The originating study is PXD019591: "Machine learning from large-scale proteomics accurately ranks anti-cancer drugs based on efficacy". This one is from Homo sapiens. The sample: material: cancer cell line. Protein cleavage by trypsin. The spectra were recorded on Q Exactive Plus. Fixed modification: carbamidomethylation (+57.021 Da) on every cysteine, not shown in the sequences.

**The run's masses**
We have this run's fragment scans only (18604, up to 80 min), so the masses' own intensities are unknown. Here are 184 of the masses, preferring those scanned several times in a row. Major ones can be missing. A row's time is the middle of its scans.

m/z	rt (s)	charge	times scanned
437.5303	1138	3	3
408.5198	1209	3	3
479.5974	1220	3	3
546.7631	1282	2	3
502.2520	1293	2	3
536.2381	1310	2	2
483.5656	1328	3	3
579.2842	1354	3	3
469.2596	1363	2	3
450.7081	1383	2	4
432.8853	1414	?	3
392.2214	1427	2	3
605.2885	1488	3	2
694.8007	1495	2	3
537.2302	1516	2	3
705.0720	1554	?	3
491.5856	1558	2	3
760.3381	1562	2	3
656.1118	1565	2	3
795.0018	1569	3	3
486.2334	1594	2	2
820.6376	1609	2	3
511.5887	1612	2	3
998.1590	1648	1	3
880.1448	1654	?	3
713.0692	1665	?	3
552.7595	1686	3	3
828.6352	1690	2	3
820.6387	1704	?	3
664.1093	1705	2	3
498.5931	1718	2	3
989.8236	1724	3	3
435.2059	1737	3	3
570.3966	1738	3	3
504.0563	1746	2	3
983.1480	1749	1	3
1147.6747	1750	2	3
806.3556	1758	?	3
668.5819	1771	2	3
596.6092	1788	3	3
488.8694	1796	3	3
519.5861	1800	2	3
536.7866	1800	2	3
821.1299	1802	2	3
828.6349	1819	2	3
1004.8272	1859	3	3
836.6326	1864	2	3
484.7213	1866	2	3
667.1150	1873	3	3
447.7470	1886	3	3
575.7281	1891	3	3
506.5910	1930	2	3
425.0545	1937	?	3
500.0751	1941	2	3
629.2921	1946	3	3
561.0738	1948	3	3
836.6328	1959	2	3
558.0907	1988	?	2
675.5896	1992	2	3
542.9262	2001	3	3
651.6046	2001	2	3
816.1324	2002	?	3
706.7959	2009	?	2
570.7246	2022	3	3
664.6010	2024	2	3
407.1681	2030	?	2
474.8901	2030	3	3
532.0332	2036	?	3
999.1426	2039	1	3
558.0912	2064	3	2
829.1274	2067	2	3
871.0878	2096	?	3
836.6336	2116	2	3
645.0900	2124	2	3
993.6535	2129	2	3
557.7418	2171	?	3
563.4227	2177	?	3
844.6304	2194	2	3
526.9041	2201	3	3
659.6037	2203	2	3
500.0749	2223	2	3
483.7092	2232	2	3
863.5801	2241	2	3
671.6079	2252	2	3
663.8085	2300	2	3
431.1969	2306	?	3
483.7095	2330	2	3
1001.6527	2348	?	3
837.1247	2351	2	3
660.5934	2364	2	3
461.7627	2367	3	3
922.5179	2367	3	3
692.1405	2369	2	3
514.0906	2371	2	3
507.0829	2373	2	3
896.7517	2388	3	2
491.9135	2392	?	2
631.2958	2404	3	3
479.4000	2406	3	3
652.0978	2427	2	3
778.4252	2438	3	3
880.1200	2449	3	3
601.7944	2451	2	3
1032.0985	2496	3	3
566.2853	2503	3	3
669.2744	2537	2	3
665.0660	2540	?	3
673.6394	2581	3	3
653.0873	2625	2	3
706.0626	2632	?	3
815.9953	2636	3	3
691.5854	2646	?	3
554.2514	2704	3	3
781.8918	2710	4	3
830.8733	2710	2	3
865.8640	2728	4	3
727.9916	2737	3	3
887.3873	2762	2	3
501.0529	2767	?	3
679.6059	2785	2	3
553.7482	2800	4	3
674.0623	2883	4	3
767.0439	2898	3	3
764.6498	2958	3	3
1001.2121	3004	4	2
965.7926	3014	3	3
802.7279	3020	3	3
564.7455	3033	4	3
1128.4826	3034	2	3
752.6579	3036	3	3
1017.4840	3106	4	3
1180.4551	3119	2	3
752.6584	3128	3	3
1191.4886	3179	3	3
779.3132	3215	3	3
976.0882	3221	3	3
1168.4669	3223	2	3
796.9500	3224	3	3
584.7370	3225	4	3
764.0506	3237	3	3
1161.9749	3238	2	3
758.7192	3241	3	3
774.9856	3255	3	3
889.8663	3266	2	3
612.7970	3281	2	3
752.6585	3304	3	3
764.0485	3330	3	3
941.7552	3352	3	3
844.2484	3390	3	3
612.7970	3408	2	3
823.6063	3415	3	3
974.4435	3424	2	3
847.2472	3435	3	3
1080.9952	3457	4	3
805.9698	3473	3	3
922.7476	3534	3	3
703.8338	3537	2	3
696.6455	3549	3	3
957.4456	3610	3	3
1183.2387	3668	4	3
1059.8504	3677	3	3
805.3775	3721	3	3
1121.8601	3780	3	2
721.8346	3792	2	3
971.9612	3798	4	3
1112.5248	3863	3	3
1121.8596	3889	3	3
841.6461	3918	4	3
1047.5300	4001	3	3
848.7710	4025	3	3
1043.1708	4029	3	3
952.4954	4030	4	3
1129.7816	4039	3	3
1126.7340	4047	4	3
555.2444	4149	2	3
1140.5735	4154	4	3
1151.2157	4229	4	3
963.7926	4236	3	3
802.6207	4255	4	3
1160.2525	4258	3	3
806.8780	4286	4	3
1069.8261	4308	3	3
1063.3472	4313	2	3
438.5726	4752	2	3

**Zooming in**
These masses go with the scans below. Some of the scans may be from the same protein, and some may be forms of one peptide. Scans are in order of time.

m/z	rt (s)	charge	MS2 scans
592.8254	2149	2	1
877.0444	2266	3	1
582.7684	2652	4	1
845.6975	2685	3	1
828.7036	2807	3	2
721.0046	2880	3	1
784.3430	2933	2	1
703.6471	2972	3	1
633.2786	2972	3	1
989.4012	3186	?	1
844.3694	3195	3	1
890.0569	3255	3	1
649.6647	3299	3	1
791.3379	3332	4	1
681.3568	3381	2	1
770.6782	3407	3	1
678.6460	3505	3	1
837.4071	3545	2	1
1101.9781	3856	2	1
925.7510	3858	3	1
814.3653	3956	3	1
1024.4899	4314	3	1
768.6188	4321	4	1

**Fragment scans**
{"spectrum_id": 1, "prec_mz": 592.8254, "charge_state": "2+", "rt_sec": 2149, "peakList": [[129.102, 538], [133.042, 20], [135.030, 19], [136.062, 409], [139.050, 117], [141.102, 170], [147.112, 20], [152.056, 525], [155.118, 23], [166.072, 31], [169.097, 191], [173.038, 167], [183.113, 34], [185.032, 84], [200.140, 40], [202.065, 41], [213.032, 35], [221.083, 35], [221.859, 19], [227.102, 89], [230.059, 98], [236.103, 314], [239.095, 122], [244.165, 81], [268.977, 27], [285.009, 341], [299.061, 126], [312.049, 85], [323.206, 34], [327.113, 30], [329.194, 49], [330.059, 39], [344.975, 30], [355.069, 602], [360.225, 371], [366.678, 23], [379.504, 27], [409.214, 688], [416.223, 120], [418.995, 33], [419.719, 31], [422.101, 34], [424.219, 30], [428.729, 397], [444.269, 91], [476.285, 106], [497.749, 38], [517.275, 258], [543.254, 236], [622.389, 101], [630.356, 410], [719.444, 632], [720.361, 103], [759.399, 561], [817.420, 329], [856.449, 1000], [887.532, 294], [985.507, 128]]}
Putative peptide: KAPAPPVLS[+79.9663]PK
ID confidence: confident, 99%
Source protein: EH domain-binding protein 1 (EHBP1, Q8NDI1)
Explained peaks:
y1-H2O: 129.102
y1: 147.112
b2-NH3: 183.113
b2: 200.140
y2: 244.165
y7-H3PO4²⁺: 360.225
y7²⁺: 409.214
y9-H3PO4²⁺: 444.269
y6-H3PO4: 622.389
y7-H3PO4: 719.444
y6: 720.361
y7: 817.420
y9-H3PO4: 887.532
y9: 985.507

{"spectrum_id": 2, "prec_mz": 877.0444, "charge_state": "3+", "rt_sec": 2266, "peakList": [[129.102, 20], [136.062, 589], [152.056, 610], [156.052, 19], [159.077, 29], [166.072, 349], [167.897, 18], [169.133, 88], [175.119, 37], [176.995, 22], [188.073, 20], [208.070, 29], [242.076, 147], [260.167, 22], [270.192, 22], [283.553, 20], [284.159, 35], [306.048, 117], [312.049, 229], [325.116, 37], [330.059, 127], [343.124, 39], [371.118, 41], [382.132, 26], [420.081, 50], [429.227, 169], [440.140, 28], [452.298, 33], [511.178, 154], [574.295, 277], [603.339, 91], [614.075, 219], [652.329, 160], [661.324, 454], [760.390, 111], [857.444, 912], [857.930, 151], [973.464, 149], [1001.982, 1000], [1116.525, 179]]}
Putative peptide: ASS[+79.9663]DGEGTMSRPASVDGSPVSPSTNR
ID confidence: leaning, 80%
Next best: AS[+79.9663]SDGEGTMSRPASVDGSPVSPSTNR [doubtful, 5%]
Source protein: Insulin receptor substrate 1 (IRS1, P35568)
Explained peaks (first sequence):
b2: 159.077
y1: 175.119
SPV internal: 284.159
b4-H3PO4: 343.124
y8²⁺: 429.227
y5: 574.295
y6: 661.324
y7: 760.390
y8: 857.444
y19²⁺: 973.464
y20²⁺: 1001.982
y11: 1116.525

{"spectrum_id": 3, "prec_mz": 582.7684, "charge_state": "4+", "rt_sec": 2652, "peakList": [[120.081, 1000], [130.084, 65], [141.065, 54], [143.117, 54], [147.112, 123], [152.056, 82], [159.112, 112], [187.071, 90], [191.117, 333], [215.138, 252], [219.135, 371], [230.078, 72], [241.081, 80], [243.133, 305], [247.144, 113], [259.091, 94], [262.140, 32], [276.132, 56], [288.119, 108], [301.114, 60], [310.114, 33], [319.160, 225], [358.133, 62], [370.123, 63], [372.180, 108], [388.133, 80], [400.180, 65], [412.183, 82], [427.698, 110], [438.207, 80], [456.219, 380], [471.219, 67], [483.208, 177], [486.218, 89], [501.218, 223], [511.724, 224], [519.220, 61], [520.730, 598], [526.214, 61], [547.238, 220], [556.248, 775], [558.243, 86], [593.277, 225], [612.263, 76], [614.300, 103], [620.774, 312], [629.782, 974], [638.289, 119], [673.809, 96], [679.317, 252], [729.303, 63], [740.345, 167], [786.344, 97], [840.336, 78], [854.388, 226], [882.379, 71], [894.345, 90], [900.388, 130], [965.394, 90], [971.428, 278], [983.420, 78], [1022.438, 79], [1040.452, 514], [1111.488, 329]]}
Putative peptide: IEEELGDNAVFAGENFHHGDK
ID confidence: confident, 99%
Source protein: Enolase 1 (ENO1, P00924, Saccharomyces cerevisiae), a common contaminant
Explained peaks:
Imm-F: 120.081
y1-NH3: 130.084
y1: 147.112
GE internal: 187.071
a2: 215.138
DN internal: 230.078
EE-H2O internal: 241.081
b2: 243.133
VF internal: 247.144
EE internal: 259.091
y2: 262.140
FAG internal: 276.132
DNA internal: 301.114
HGD internal: 310.114
y3: 319.160
GDNA internal: 358.133
EEE-H2O internal: 370.123
EEE internal: 388.133
LGDN internal: 400.180
y7²⁺: 427.698
y4-H2O: 438.207
y4: 456.219
b4-H2O: 483.208
b4: 501.218
y9-H2O²⁺: 511.724
y9²⁺: 520.730
y10-H2O²⁺: 547.238
y10²⁺: 556.248
y5: 593.277
b5: 614.300
y11-H2O²⁺: 620.774
y11²⁺: 629.782
y12²⁺: 679.317
y6: 740.345
b7: 786.344
y7: 854.388
b8-H2O: 882.379
b8: 900.388
b9: 971.428
y9-H2O: 1022.438
y9: 1040.452
y10: 1111.488

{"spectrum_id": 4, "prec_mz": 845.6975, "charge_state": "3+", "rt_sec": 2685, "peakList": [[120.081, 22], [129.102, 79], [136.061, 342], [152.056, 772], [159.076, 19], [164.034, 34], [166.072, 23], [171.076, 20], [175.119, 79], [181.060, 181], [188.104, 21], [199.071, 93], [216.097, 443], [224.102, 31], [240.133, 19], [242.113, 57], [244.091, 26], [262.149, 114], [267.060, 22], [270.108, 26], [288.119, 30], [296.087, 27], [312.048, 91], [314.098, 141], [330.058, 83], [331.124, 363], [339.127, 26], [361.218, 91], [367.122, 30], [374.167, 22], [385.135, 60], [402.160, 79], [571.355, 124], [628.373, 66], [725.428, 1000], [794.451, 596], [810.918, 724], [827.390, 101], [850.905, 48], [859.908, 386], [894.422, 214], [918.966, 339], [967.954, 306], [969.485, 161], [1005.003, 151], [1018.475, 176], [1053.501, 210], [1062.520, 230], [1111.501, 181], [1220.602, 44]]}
Putative peptide: SQDATFS[+79.9663]PGSEQAEKS[+79.9663]PGPIVSR
ID confidence: confident, 99%
Source protein: Zinc finger C3HC-type protein 1 (ZC3HC1, Q86WB0)
Explained peaks:
Imm-F: 120.081
y1: 175.119
a2: 188.104
b2-NH3: 199.071
b2: 216.097
PGS-H2O internal: 224.102
PGS internal: 242.113
QD internal: 244.091
y2: 262.149
DAT-H2O internal: 270.108
DAT internal: 288.119
b3-NH3: 314.098
b3: 331.124
y3: 361.218
a4: 374.167
b4-NH3: 385.135
b4: 402.160
y5: 571.355
y6: 628.373
y7: 725.428
y8-H3PO4: 794.451
y16-H3PO4²⁺: 810.918
y16-H2O²⁺: 850.905
y16²⁺: 859.908
y17-H3PO4²⁺: 894.422
y18-H3PO4²⁺: 967.954
y19-H3PO4²⁺: 1018.475
y21-H3PO4²⁺: 1111.501
y11: 1220.602

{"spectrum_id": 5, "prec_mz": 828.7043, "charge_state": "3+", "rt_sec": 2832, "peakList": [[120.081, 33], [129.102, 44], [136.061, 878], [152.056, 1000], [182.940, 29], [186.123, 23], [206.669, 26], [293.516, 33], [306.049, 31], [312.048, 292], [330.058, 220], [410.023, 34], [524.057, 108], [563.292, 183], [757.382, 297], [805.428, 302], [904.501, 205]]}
Putative peptide: SRTES[+79.9663]ITATS[+79.9663]PASMVGGKPGSFR
ID confidence: doubtful, 10%
Next best: S[+79.9663]RTESITATS[+79.9663]PASMVGGKPGSFR [doubtful, 10%]; SRTESIT[+79.9663]ATS[+79.9663]PASMVGGKPGSFR [doubtful, 5%]; SRT[+79.9663]ESITATS[+79.9663]PASMVGGKPGSFR [doubtful, 5%]
Source protein: Insulin receptor substrate 1 (IRS1, P35568), if the peptide is right
Explained peaks (first sequence):
Imm-F: 120.081
y5: 563.292
b7-H3PO4: 757.382
y8: 805.428
y9: 904.501

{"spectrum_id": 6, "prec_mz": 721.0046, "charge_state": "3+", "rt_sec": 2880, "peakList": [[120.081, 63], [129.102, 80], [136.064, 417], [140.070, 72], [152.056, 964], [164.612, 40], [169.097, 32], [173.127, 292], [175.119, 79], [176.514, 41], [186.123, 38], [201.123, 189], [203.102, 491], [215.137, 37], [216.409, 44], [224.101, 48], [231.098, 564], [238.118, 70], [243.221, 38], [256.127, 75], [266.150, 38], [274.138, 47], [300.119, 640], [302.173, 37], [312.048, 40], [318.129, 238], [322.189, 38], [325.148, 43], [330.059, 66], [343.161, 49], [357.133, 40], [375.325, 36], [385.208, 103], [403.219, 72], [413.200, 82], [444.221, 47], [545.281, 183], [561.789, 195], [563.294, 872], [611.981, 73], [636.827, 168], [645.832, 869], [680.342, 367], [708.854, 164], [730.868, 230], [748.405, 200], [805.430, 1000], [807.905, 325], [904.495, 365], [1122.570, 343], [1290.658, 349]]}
Putative peptide: TESITATS[+79.9663]PASMVGGKPGSFR
ID confidence: confident, 98%
Source protein: Insulin receptor substrate 1 (IRS1, P35568)
Explained peaks:
Imm-F: 120.081
PA internal: 169.097
SI-CO internal: 173.127
y1: 175.119
GK internal: 186.123
SI internal: 201.123
a2: 203.102
IT internal: 215.137
b2: 231.098
PAS-H2O internal: 238.118
PAS internal: 256.127
TAT internal: 274.138
b3-H2O: 300.119
SIT internal: 302.173
b3: 318.129
y2: 322.189
y8²⁺: 403.219
b4-H2O: 413.200
y5-H2O: 545.281
y11²⁺: 561.789
y5: 563.294
y13-H2O²⁺: 636.827
y13²⁺: 645.832
y14-H3PO4²⁺: 680.342
y15-H3PO4²⁺: 730.868
y7: 748.405
y8: 805.430
y9: 904.495
y11: 1122.570
y13: 1290.658

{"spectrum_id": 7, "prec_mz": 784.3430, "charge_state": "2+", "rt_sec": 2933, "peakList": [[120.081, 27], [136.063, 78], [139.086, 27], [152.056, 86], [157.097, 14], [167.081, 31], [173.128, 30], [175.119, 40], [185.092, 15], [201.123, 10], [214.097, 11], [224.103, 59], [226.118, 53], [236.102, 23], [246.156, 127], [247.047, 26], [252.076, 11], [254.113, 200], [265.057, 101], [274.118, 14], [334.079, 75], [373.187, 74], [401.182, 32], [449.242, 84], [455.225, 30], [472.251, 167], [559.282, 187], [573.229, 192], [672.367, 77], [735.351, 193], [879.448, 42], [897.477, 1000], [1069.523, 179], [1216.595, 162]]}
Putative peptide: S[+79.9663]PSFGDPQLSPEAR
ID confidence: fairly confident, 90%
Next best: SPS[+79.9663]FGDPQLSPEAR [doubtful, 10%]
Source protein: Supervillin (SVIL, O95425)
Explained peaks (first sequence):
Imm-F: 120.081
PS-CO internal: 157.097
b2-H3PO4: 167.081
LS-CO internal: 173.128
y1: 175.119
PS internal: 185.092
LS internal: 201.123
PQ internal: 226.118
y2: 246.156
b2-H2O: 247.047
b3-H3PO4: 254.113
b2: 265.057
b3-H2O: 334.079
b4-H3PO4: 401.182
y8²⁺: 449.242
y4-NH3: 455.225
y4: 472.251
y5: 559.282
b6-H3PO4: 573.229
y6: 672.367
parent-H3PO4²⁺: 735.351
y8: 897.477
y10: 1069.523
y11: 1216.595

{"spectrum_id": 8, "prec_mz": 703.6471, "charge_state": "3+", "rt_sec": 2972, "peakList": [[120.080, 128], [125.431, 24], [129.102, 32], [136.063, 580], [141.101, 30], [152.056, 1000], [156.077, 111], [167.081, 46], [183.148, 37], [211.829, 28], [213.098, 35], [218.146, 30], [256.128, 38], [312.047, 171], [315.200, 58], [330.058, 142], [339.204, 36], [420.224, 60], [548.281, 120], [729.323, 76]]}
Putative peptide: SS[+79.9663]PIAQPASSFQVETASQGH
ID confidence: doubtful, 25%
Next best: SSPIAQPASS[+79.9663]FQVETASQGH [doubtful, 10%]; SSPIAQPAS[+79.9663]SFQVETASQGH [doubtful, 10%]; S[+79.9663]SPIAQPASSFQVETASQGH [doubtful, 10%]
Source protein: 5'-3' exoribonuclease 1 (XRN1, Q8IZH2), if the peptide is right
Explained peaks (first sequence):
Imm-F: 120.080
y1: 156.077
y2: 213.098
y7: 729.323

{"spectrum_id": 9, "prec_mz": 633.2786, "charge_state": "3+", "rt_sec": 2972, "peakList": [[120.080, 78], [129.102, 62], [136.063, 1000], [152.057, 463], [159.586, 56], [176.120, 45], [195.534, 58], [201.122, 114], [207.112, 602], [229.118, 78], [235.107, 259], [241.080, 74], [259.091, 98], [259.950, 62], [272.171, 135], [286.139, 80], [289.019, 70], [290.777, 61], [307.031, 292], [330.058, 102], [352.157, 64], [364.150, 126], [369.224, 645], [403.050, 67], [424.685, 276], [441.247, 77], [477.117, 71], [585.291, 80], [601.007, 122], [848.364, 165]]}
Putative peptide: SFEVEEVETPNST[+79.9663]PPR
ID confidence: leaning, 65%
Next best: SFEVEEVETPNS[+79.9663]TPPR [doubtful, 20%]
Source protein: Septin-9 (SEPTIN9, Q9UHD8)
Explained peaks (first sequence):
Imm-F: 120.080
EV-CO internal: 201.122
a2: 207.112
EV internal: 229.118
b2: 235.107
EE-H2O internal: 241.080
EE internal: 259.091
y2: 272.171
b3: 364.150
y3: 369.224
y7²⁺: 424.685
y7: 848.364

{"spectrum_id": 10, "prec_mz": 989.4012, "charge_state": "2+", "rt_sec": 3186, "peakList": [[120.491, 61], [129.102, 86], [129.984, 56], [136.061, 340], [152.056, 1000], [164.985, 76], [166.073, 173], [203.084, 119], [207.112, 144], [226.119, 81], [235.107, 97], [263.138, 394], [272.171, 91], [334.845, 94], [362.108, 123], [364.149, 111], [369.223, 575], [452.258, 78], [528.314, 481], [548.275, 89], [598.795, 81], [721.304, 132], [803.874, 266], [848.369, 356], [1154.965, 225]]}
Putative peptide: SFEVEEVET[+79.9663]PNST[+79.9663]PPR
ID confidence: leaning, 80%
Next best: SFEVEEVET[+79.9663]PNS[+79.9663]TPPR [doubtful, 10%]
Source protein: Septin-9 (SEPTIN9, Q9UHD8)
Explained peaks (first sequence):
a2: 207.112
b2: 235.107
y2: 272.171
b3: 364.149
y3: 369.223
y4-H3PO4: 452.258
b6: 721.304
y7: 848.369

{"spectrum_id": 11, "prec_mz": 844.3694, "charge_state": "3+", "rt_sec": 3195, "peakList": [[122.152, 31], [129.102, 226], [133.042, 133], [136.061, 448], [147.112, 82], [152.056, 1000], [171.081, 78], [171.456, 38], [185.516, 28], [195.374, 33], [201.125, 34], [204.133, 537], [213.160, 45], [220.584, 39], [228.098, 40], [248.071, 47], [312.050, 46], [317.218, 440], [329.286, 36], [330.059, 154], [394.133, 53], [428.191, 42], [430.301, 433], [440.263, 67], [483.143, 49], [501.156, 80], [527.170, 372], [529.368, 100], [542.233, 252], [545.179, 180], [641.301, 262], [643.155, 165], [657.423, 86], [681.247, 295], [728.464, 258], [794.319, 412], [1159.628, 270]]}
Putative peptide: TS[+79.9663]GSDDPGICSNTDSTQAQVLLGK
ID confidence: tentative, 40%
Next best: TSGS[+79.9663]DDPGICSNTDSTQAQVLLGK [doubtful, 25%]; T[+79.9663]SGSDDPGICSNTDSTQAQVLLGK [doubtful, 20%]
Source protein: EH domain-binding protein 1 (EHBP1, Q8NDI1)
Explained peaks (first sequence):
y1-H2O: 129.102
Imm-C(cam): 133.042
y1: 147.112
y2: 204.133
b3-H3PO4: 228.098
y3: 317.218
y4: 430.301
y5: 529.368
b6-H3PO4: 545.179
b6: 643.155
y6: 657.423
y7: 728.464
y11: 1159.628

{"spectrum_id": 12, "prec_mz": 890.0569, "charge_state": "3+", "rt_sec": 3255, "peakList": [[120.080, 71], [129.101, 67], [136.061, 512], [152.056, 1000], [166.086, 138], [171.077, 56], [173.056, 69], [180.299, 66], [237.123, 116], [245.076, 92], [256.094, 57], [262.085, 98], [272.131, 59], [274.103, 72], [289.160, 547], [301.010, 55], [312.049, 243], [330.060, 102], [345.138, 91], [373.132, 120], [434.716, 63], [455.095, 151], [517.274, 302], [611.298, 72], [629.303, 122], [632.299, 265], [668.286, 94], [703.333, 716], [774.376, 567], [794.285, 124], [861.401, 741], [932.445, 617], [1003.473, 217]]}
Putative peptide: CTPGTGLGTS[+79.9663]PALAGDEAASAADLDNR
ID confidence: tentative, 60%
Next best: CTPGT[+79.9663]GLGTSPALAGDEAASAADLDNR [doubtful, 10%]; CTPGTGLGT[+79.9663]SPALAGDEAASAADLDNR [doubtful, 10%]; CT[+79.9663]PGTGLGTSPALAGDEAASAADLDNR [doubtful, 5%]
Source protein: Insulin receptor substrate 1 (IRS1, P35568)
Explained peaks (first sequence):
GD internal: 173.056
DE internal: 245.076
b2: 262.085
y2-NH3: 272.131
y2: 289.160
SAAD internal: 345.138
AGDE internal: 373.132
y4: 517.274
y5: 632.299
y6: 703.333
y7: 774.376
y8: 861.401
y9: 932.445
y10: 1003.473

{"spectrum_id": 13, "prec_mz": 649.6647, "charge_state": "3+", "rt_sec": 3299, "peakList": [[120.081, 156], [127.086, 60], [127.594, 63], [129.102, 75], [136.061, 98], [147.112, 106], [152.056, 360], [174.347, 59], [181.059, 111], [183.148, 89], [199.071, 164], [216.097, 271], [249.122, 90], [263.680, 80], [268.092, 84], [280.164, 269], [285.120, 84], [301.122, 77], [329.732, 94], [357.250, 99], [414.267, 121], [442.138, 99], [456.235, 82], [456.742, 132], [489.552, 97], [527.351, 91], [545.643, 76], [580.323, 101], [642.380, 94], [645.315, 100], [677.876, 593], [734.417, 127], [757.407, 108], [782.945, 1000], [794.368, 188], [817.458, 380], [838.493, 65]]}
Putative peptide: SQSPIN[+0.9840]CIRPS[+79.9663]VLGPLK
ID confidence: leaning, 80%
Source protein: PPP2R1A-PPP2R2A-interacting phosphatase regulator 1 (PABIR1, Q96E09), if the peptide is right
Explained peaks:
y1-H2O: 129.102
y1: 147.112
b2-NH3: 199.071
b2: 216.097
b3-H2O: 285.120
y3: 357.250
y4: 414.267
y5: 527.351
y10²⁺: 580.323
y15-H3PO4²⁺: 817.458

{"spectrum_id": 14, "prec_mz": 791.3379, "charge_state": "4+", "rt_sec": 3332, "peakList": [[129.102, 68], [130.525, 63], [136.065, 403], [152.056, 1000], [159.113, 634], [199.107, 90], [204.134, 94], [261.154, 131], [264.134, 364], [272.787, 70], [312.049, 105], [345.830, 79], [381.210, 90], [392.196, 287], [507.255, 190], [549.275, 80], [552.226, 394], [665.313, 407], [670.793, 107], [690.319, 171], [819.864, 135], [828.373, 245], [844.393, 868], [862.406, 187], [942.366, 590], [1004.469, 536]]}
Putative peptide: SVT[+79.9663]PDSLGHT[+79.9663]PPARGEEELSNYICMGGK
ID confidence: doubtful, 25%
Next best: S[+79.9663]VT[+79.9663]PDSLGHTPPARGEEELSNYICMGGK [doubtful, 20%]; SVT[+79.9663]PDS[+79.9663]LGHTPPARGEEELSNYICMGGK [doubtful, 15%]; S[+79.9663]VTPDSLGHT[+79.9663]PPARGEEELSNYICMGGK [doubtful, 10%]
Source protein: Insulin receptor substrate 1 (IRS1, P35568), if the peptide is right
Explained peaks (first sequence):
y1-H2O: 129.102
a2: 159.113
y2: 204.134
y3: 261.154
y4: 392.196
y5: 552.226
y6: 665.313
y7: 828.373
y18²⁺: 1004.469

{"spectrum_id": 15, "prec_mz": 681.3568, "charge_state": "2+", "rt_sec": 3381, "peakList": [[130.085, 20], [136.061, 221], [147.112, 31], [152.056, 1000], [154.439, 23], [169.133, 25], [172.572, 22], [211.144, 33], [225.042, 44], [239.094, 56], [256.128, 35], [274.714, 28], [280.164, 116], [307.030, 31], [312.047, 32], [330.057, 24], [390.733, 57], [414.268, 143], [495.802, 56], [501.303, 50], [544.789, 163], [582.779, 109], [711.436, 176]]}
Putative peptide: VSSPLS[+79.9663]PLSPGIK
ID confidence: confident, 99%
Source protein: CTTNBP2 N-terminal-like protein (CTTNBP2NL, Q9P2B4)
Explained peaks:
y1-NH3: 130.085
y1: 147.112
b3-H2O: 256.128
y8-H3PO4²⁺: 390.733
y4: 414.268
y10-H3PO4²⁺: 495.802
y5: 501.303
y10²⁺: 544.789
y7: 711.436

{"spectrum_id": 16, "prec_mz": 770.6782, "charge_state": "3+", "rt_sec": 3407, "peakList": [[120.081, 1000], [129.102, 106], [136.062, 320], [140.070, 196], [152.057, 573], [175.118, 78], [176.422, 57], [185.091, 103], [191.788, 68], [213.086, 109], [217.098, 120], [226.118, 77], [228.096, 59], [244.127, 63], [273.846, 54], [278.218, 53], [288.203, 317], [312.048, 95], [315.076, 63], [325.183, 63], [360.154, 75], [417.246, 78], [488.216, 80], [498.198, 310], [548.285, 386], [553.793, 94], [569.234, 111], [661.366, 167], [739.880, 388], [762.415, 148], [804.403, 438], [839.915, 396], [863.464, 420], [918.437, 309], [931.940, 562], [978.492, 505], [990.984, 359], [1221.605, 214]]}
Putative peptide: ETFS[+79.9663]SAEGTVDKDTTIMELR
ID confidence: tentative, 50%
Next best: ET[+79.9663]FSSAEGTVDKDTTIMELR [doubtful, 30%]; ETFSS[+79.9663]AEGTVDKDTTIMELR [doubtful, 15%]
Source protein: Transcriptional regulator ATRX (ATRX, P46100)
Explained peaks (first sequence):
Imm-F: 120.081
y1: 175.118
b2-H2O: 213.086
DK internal: 244.127
y2: 288.203
FS[+79.9663] internal: 315.076
b3-H2O: 360.154
y3: 417.246
y4: 548.285
y9²⁺: 553.793
y5: 661.366
y13²⁺: 739.880
y6: 762.415
y14²⁺: 804.403
y15²⁺: 839.915
y7: 863.464
y8: 978.492
y10: 1221.605

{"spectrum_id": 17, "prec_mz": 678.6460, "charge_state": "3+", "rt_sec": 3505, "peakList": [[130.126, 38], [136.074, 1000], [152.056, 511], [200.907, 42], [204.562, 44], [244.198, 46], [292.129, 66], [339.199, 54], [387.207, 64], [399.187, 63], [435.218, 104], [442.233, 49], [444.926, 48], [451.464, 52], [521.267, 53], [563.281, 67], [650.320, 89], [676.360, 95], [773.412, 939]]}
Putative peptide: LSCSELS[+79.9663]LYQPLQNSSK
ID confidence: doubtful, 30%
Next best: LS[+79.9663]CSELSLYQPLQNSSK [doubtful, 20%]; LSCS[+79.9663]ELSLYQPLQNSSK [doubtful, 20%]; LSCSELSLY[+79.9663]QPLQNSSK [doubtful, 15%]
Source protein: Tyrosine-protein phosphatase non-receptor type 13 (PTPN13, Q12923)
Explained peaks (first sequence):
Imm-Y: 136.074
YQ internal: 292.129
QPL internal: 339.199
y7²⁺: 387.207
y4: 435.218
y8-H2O²⁺: 442.233
y5: 563.281
y6: 676.360
y7: 773.412

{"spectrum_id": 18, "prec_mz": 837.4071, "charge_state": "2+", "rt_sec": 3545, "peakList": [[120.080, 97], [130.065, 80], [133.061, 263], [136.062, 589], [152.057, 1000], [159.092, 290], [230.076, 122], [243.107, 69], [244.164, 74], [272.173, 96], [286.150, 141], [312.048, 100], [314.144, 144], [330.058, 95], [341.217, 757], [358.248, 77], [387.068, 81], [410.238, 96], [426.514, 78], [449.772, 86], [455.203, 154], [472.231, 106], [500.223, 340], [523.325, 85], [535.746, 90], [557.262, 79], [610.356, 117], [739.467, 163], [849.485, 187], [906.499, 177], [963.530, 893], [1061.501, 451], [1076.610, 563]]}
Putative peptide: GGAGAWLGGPAASLS[+79.9663]PPK
ID confidence: fairly confident, 95%
Source protein: snRNA-activating protein complex subunit 4 (SNAPC4, Q5SXM2)
Explained peaks:
Imm-W: 159.092
b4: 243.107
y2: 244.164
a5: 286.150
b5: 314.144
y3: 341.217
y4-H3PO4: 410.238
a6: 472.231
b6: 500.223
y5-H3PO4: 523.325
y6-H3PO4: 610.356
y9-H3PO4: 849.485
y10-H3PO4: 906.499
y11-H3PO4: 963.530
y11: 1061.501
y12-H3PO4: 1076.610

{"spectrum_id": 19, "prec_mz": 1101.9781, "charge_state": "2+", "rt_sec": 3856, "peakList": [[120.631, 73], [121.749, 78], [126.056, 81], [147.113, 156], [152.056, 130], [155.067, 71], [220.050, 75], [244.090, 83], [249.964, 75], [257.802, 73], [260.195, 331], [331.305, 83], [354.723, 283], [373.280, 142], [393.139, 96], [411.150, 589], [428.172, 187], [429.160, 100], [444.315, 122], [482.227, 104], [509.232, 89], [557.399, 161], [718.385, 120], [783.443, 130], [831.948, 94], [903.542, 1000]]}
Putative peptide: QSETVDQNSDS[+79.9663]DEMLAILK
ID confidence: tentative, 45%
Next best: QSETVDQNS[+79.9663]DSDEMLAILK [tentative, 40%]
Source protein: Transcriptional regulator ATRX (ATRX, P46100)
Explained peaks (first sequence):
y1: 147.113
y2: 260.195
y3: 373.280
b4-H2O: 428.172
b4-NH3: 429.160
y4: 444.315
y5: 557.399

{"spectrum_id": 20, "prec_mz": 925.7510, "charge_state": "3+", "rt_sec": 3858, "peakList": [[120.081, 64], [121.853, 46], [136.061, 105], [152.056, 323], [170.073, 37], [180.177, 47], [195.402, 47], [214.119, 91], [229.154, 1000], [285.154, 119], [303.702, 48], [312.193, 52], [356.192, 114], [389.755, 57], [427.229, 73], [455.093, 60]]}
Putative peptide: no confident match

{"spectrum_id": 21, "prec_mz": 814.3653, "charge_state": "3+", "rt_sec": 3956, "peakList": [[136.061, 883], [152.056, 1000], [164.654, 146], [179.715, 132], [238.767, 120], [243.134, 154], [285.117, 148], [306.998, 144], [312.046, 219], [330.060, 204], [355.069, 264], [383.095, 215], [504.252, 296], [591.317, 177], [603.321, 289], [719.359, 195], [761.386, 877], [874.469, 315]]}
Putative peptide: NST[+79.9663]PFMAEHLEETLSAVTNNR
ID confidence: tentative, 50%
Next best: NS[+79.9663]TPFMAEHLEETLSAVTNNR [tentative, 40%]
Source protein: Eukaryotic translation initiation factor 4E transporter (EIF4ENIF1, Q9NRA8)
Explained peaks (first sequence):
b3-H3PO4: 285.117
b3: 383.095
y4: 504.252
y5: 603.321
y7: 761.386
y8: 874.469

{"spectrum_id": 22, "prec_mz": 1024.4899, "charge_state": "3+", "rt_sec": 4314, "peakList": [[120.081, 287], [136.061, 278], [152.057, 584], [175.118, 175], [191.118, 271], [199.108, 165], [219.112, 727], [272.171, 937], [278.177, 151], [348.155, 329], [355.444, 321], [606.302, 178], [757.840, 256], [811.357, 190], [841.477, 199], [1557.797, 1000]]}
Putative peptide: FAELPEFRPEEVLPS[+79.9663]PTLQSLATS[+79.9663]PR
ID confidence: tentative, 40%
Next best: FAELPEFRPEEVLPSPT[+79.9663]LQSLATS[+79.9663]PR [doubtful, 10%]; FAELPEFRPEEVLPSPTLQS[+79.9663]LATS[+79.9663]PR [doubtful, 5%]
Source protein: Protein capicua homolog (CIC, Q96RK0), if the peptide is right
Explained peaks (first sequence):
Imm-F: 120.081
y1: 175.118
a2: 191.118
PT internal: 199.108
b2: 219.112
y2: 272.171
b3: 348.155
y13²⁺: 757.840
b13: 1557.797

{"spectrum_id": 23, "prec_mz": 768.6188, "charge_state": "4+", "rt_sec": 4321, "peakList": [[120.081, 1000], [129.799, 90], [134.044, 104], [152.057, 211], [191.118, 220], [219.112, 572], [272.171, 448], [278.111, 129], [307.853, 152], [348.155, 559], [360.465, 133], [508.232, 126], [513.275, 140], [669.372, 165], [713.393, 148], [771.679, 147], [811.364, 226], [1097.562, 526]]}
Putative peptide: FAELPEFRPEEVLPS[+79.9663]PTLQSLATS[+79.9663]PR
ID confidence: tentative, 50%
Next best: FAELPEFRPEEVLPSPT[+79.9663]LQSLATS[+79.9663]PR [doubtful, 5%]
Source protein: Protein capicua homolog (CIC, Q96RK0), if the peptide is right
Explained peaks (first sequence):
Imm-F: 120.081
a2: 191.118
b2: 219.112
y2: 272.171
b3: 348.155
y5-H3PO4: 513.275
y7-H3PO4: 713.393
y7: 811.364

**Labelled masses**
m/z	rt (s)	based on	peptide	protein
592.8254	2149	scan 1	KAPAPPVLS[+79.9663]PK	EHBP1
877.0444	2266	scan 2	ASS[+79.9663]DGEGTMSRPASVDGSPVSPSTNR (site uncertain)	IRS1
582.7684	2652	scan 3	IEEELGDNAVFAGENFHHGDK	ENO1 of Saccharomyces cerevisiae, a contaminant
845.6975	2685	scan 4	SQDATFS[+79.9663]PGSEQAEKS[+79.9663]PGPIVSR	ZC3HC1
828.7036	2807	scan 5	SRTES[+79.9663]ITATS[+79.9663]PASMVGGKPGSFR (only a guess)	IRS1, if the peptide is right
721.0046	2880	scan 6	TESITATS[+79.9663]PASMVGGKPGSFR	IRS1
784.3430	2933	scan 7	S[+79.9663]PSFGDPQLSPEAR (site uncertain)	SVIL
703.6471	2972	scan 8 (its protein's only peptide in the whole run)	SS[+79.9663]PIAQPASSFQVETASQGH (only a guess)	XRN1, if the peptide is right (rests on one peptide)
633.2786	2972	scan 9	SFEVEEVETPNST[+79.9663]PPR (site uncertain)	SEPTIN9
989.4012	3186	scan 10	SFEVEEVET[+79.9663]PNST[+79.9663]PPR (site uncertain)	SEPTIN9
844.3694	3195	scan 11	TS[+79.9663]GSDDPGICSNTDSTQAQVLLGK (site uncertain)	EHBP1
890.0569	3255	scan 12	CTPGTGLGTS[+79.9663]PALAGDEAASAADLDNR (site uncertain)	IRS1
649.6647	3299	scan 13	SQSPIN[+0.9840]CIRPS[+79.9663]VLGPLK (uncertain)	PABIR1, if the peptide is right
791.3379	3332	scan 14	SVT[+79.9663]PDSLGHT[+79.9663]PPARGEEELSNYICMGGK (only a guess)	IRS1, if the peptide is right
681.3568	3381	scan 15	VSSPLS[+79.9663]PLSPGIK	CTTNBP2NL
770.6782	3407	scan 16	ETFS[+79.9663]SAEGTVDKDTTIMELR (site uncertain)	ATRX
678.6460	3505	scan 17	LSCSELS[+79.9663]LYQPLQNSSK (site uncertain)	PTPN13
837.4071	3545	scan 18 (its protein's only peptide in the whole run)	GGAGAWLGGPAASLS[+79.9663]PPK	SNAPC4 (rests on one peptide)
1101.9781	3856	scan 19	QSETVDQNSDS[+79.9663]DEMLAILK (site uncertain)	ATRX
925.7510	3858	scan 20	unknown	-
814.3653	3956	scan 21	NST[+79.9663]PFMAEHLEETLSAVTNNR (site uncertain)	EIF4ENIF1
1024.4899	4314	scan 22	FAELPEFRPEEVLPS[+79.9663]PTLQSLATS[+79.9663]PR (only a guess)	CIC, if the peptide is right
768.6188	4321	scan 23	FAELPEFRPEEVLPS[+79.9663]PTLQSLATS[+79.9663]PR (only a guess)	CIC, if the peptide is right

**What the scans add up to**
- Scans 1 and 11: 2 peptides of EH domain-binding protein 1 (EHBP1, Q8NDI1). These scans cover residues 400-410 and 663-686 of its 1231 residues.
- Scans 2, 6 and 12: 3 peptides of Insulin receptor substrate 1 (IRS1, P35568). These scans cover residues 305-325, 328-353 and 494-520 of its 1242 residues. Scans 5 and 14 may belong here too.
- Scans 16 and 19: 2 peptides of Transcriptional regulator ATRX (ATRX, P46100). These scans cover residues 721-739 and 886-905 of its 2492 residues.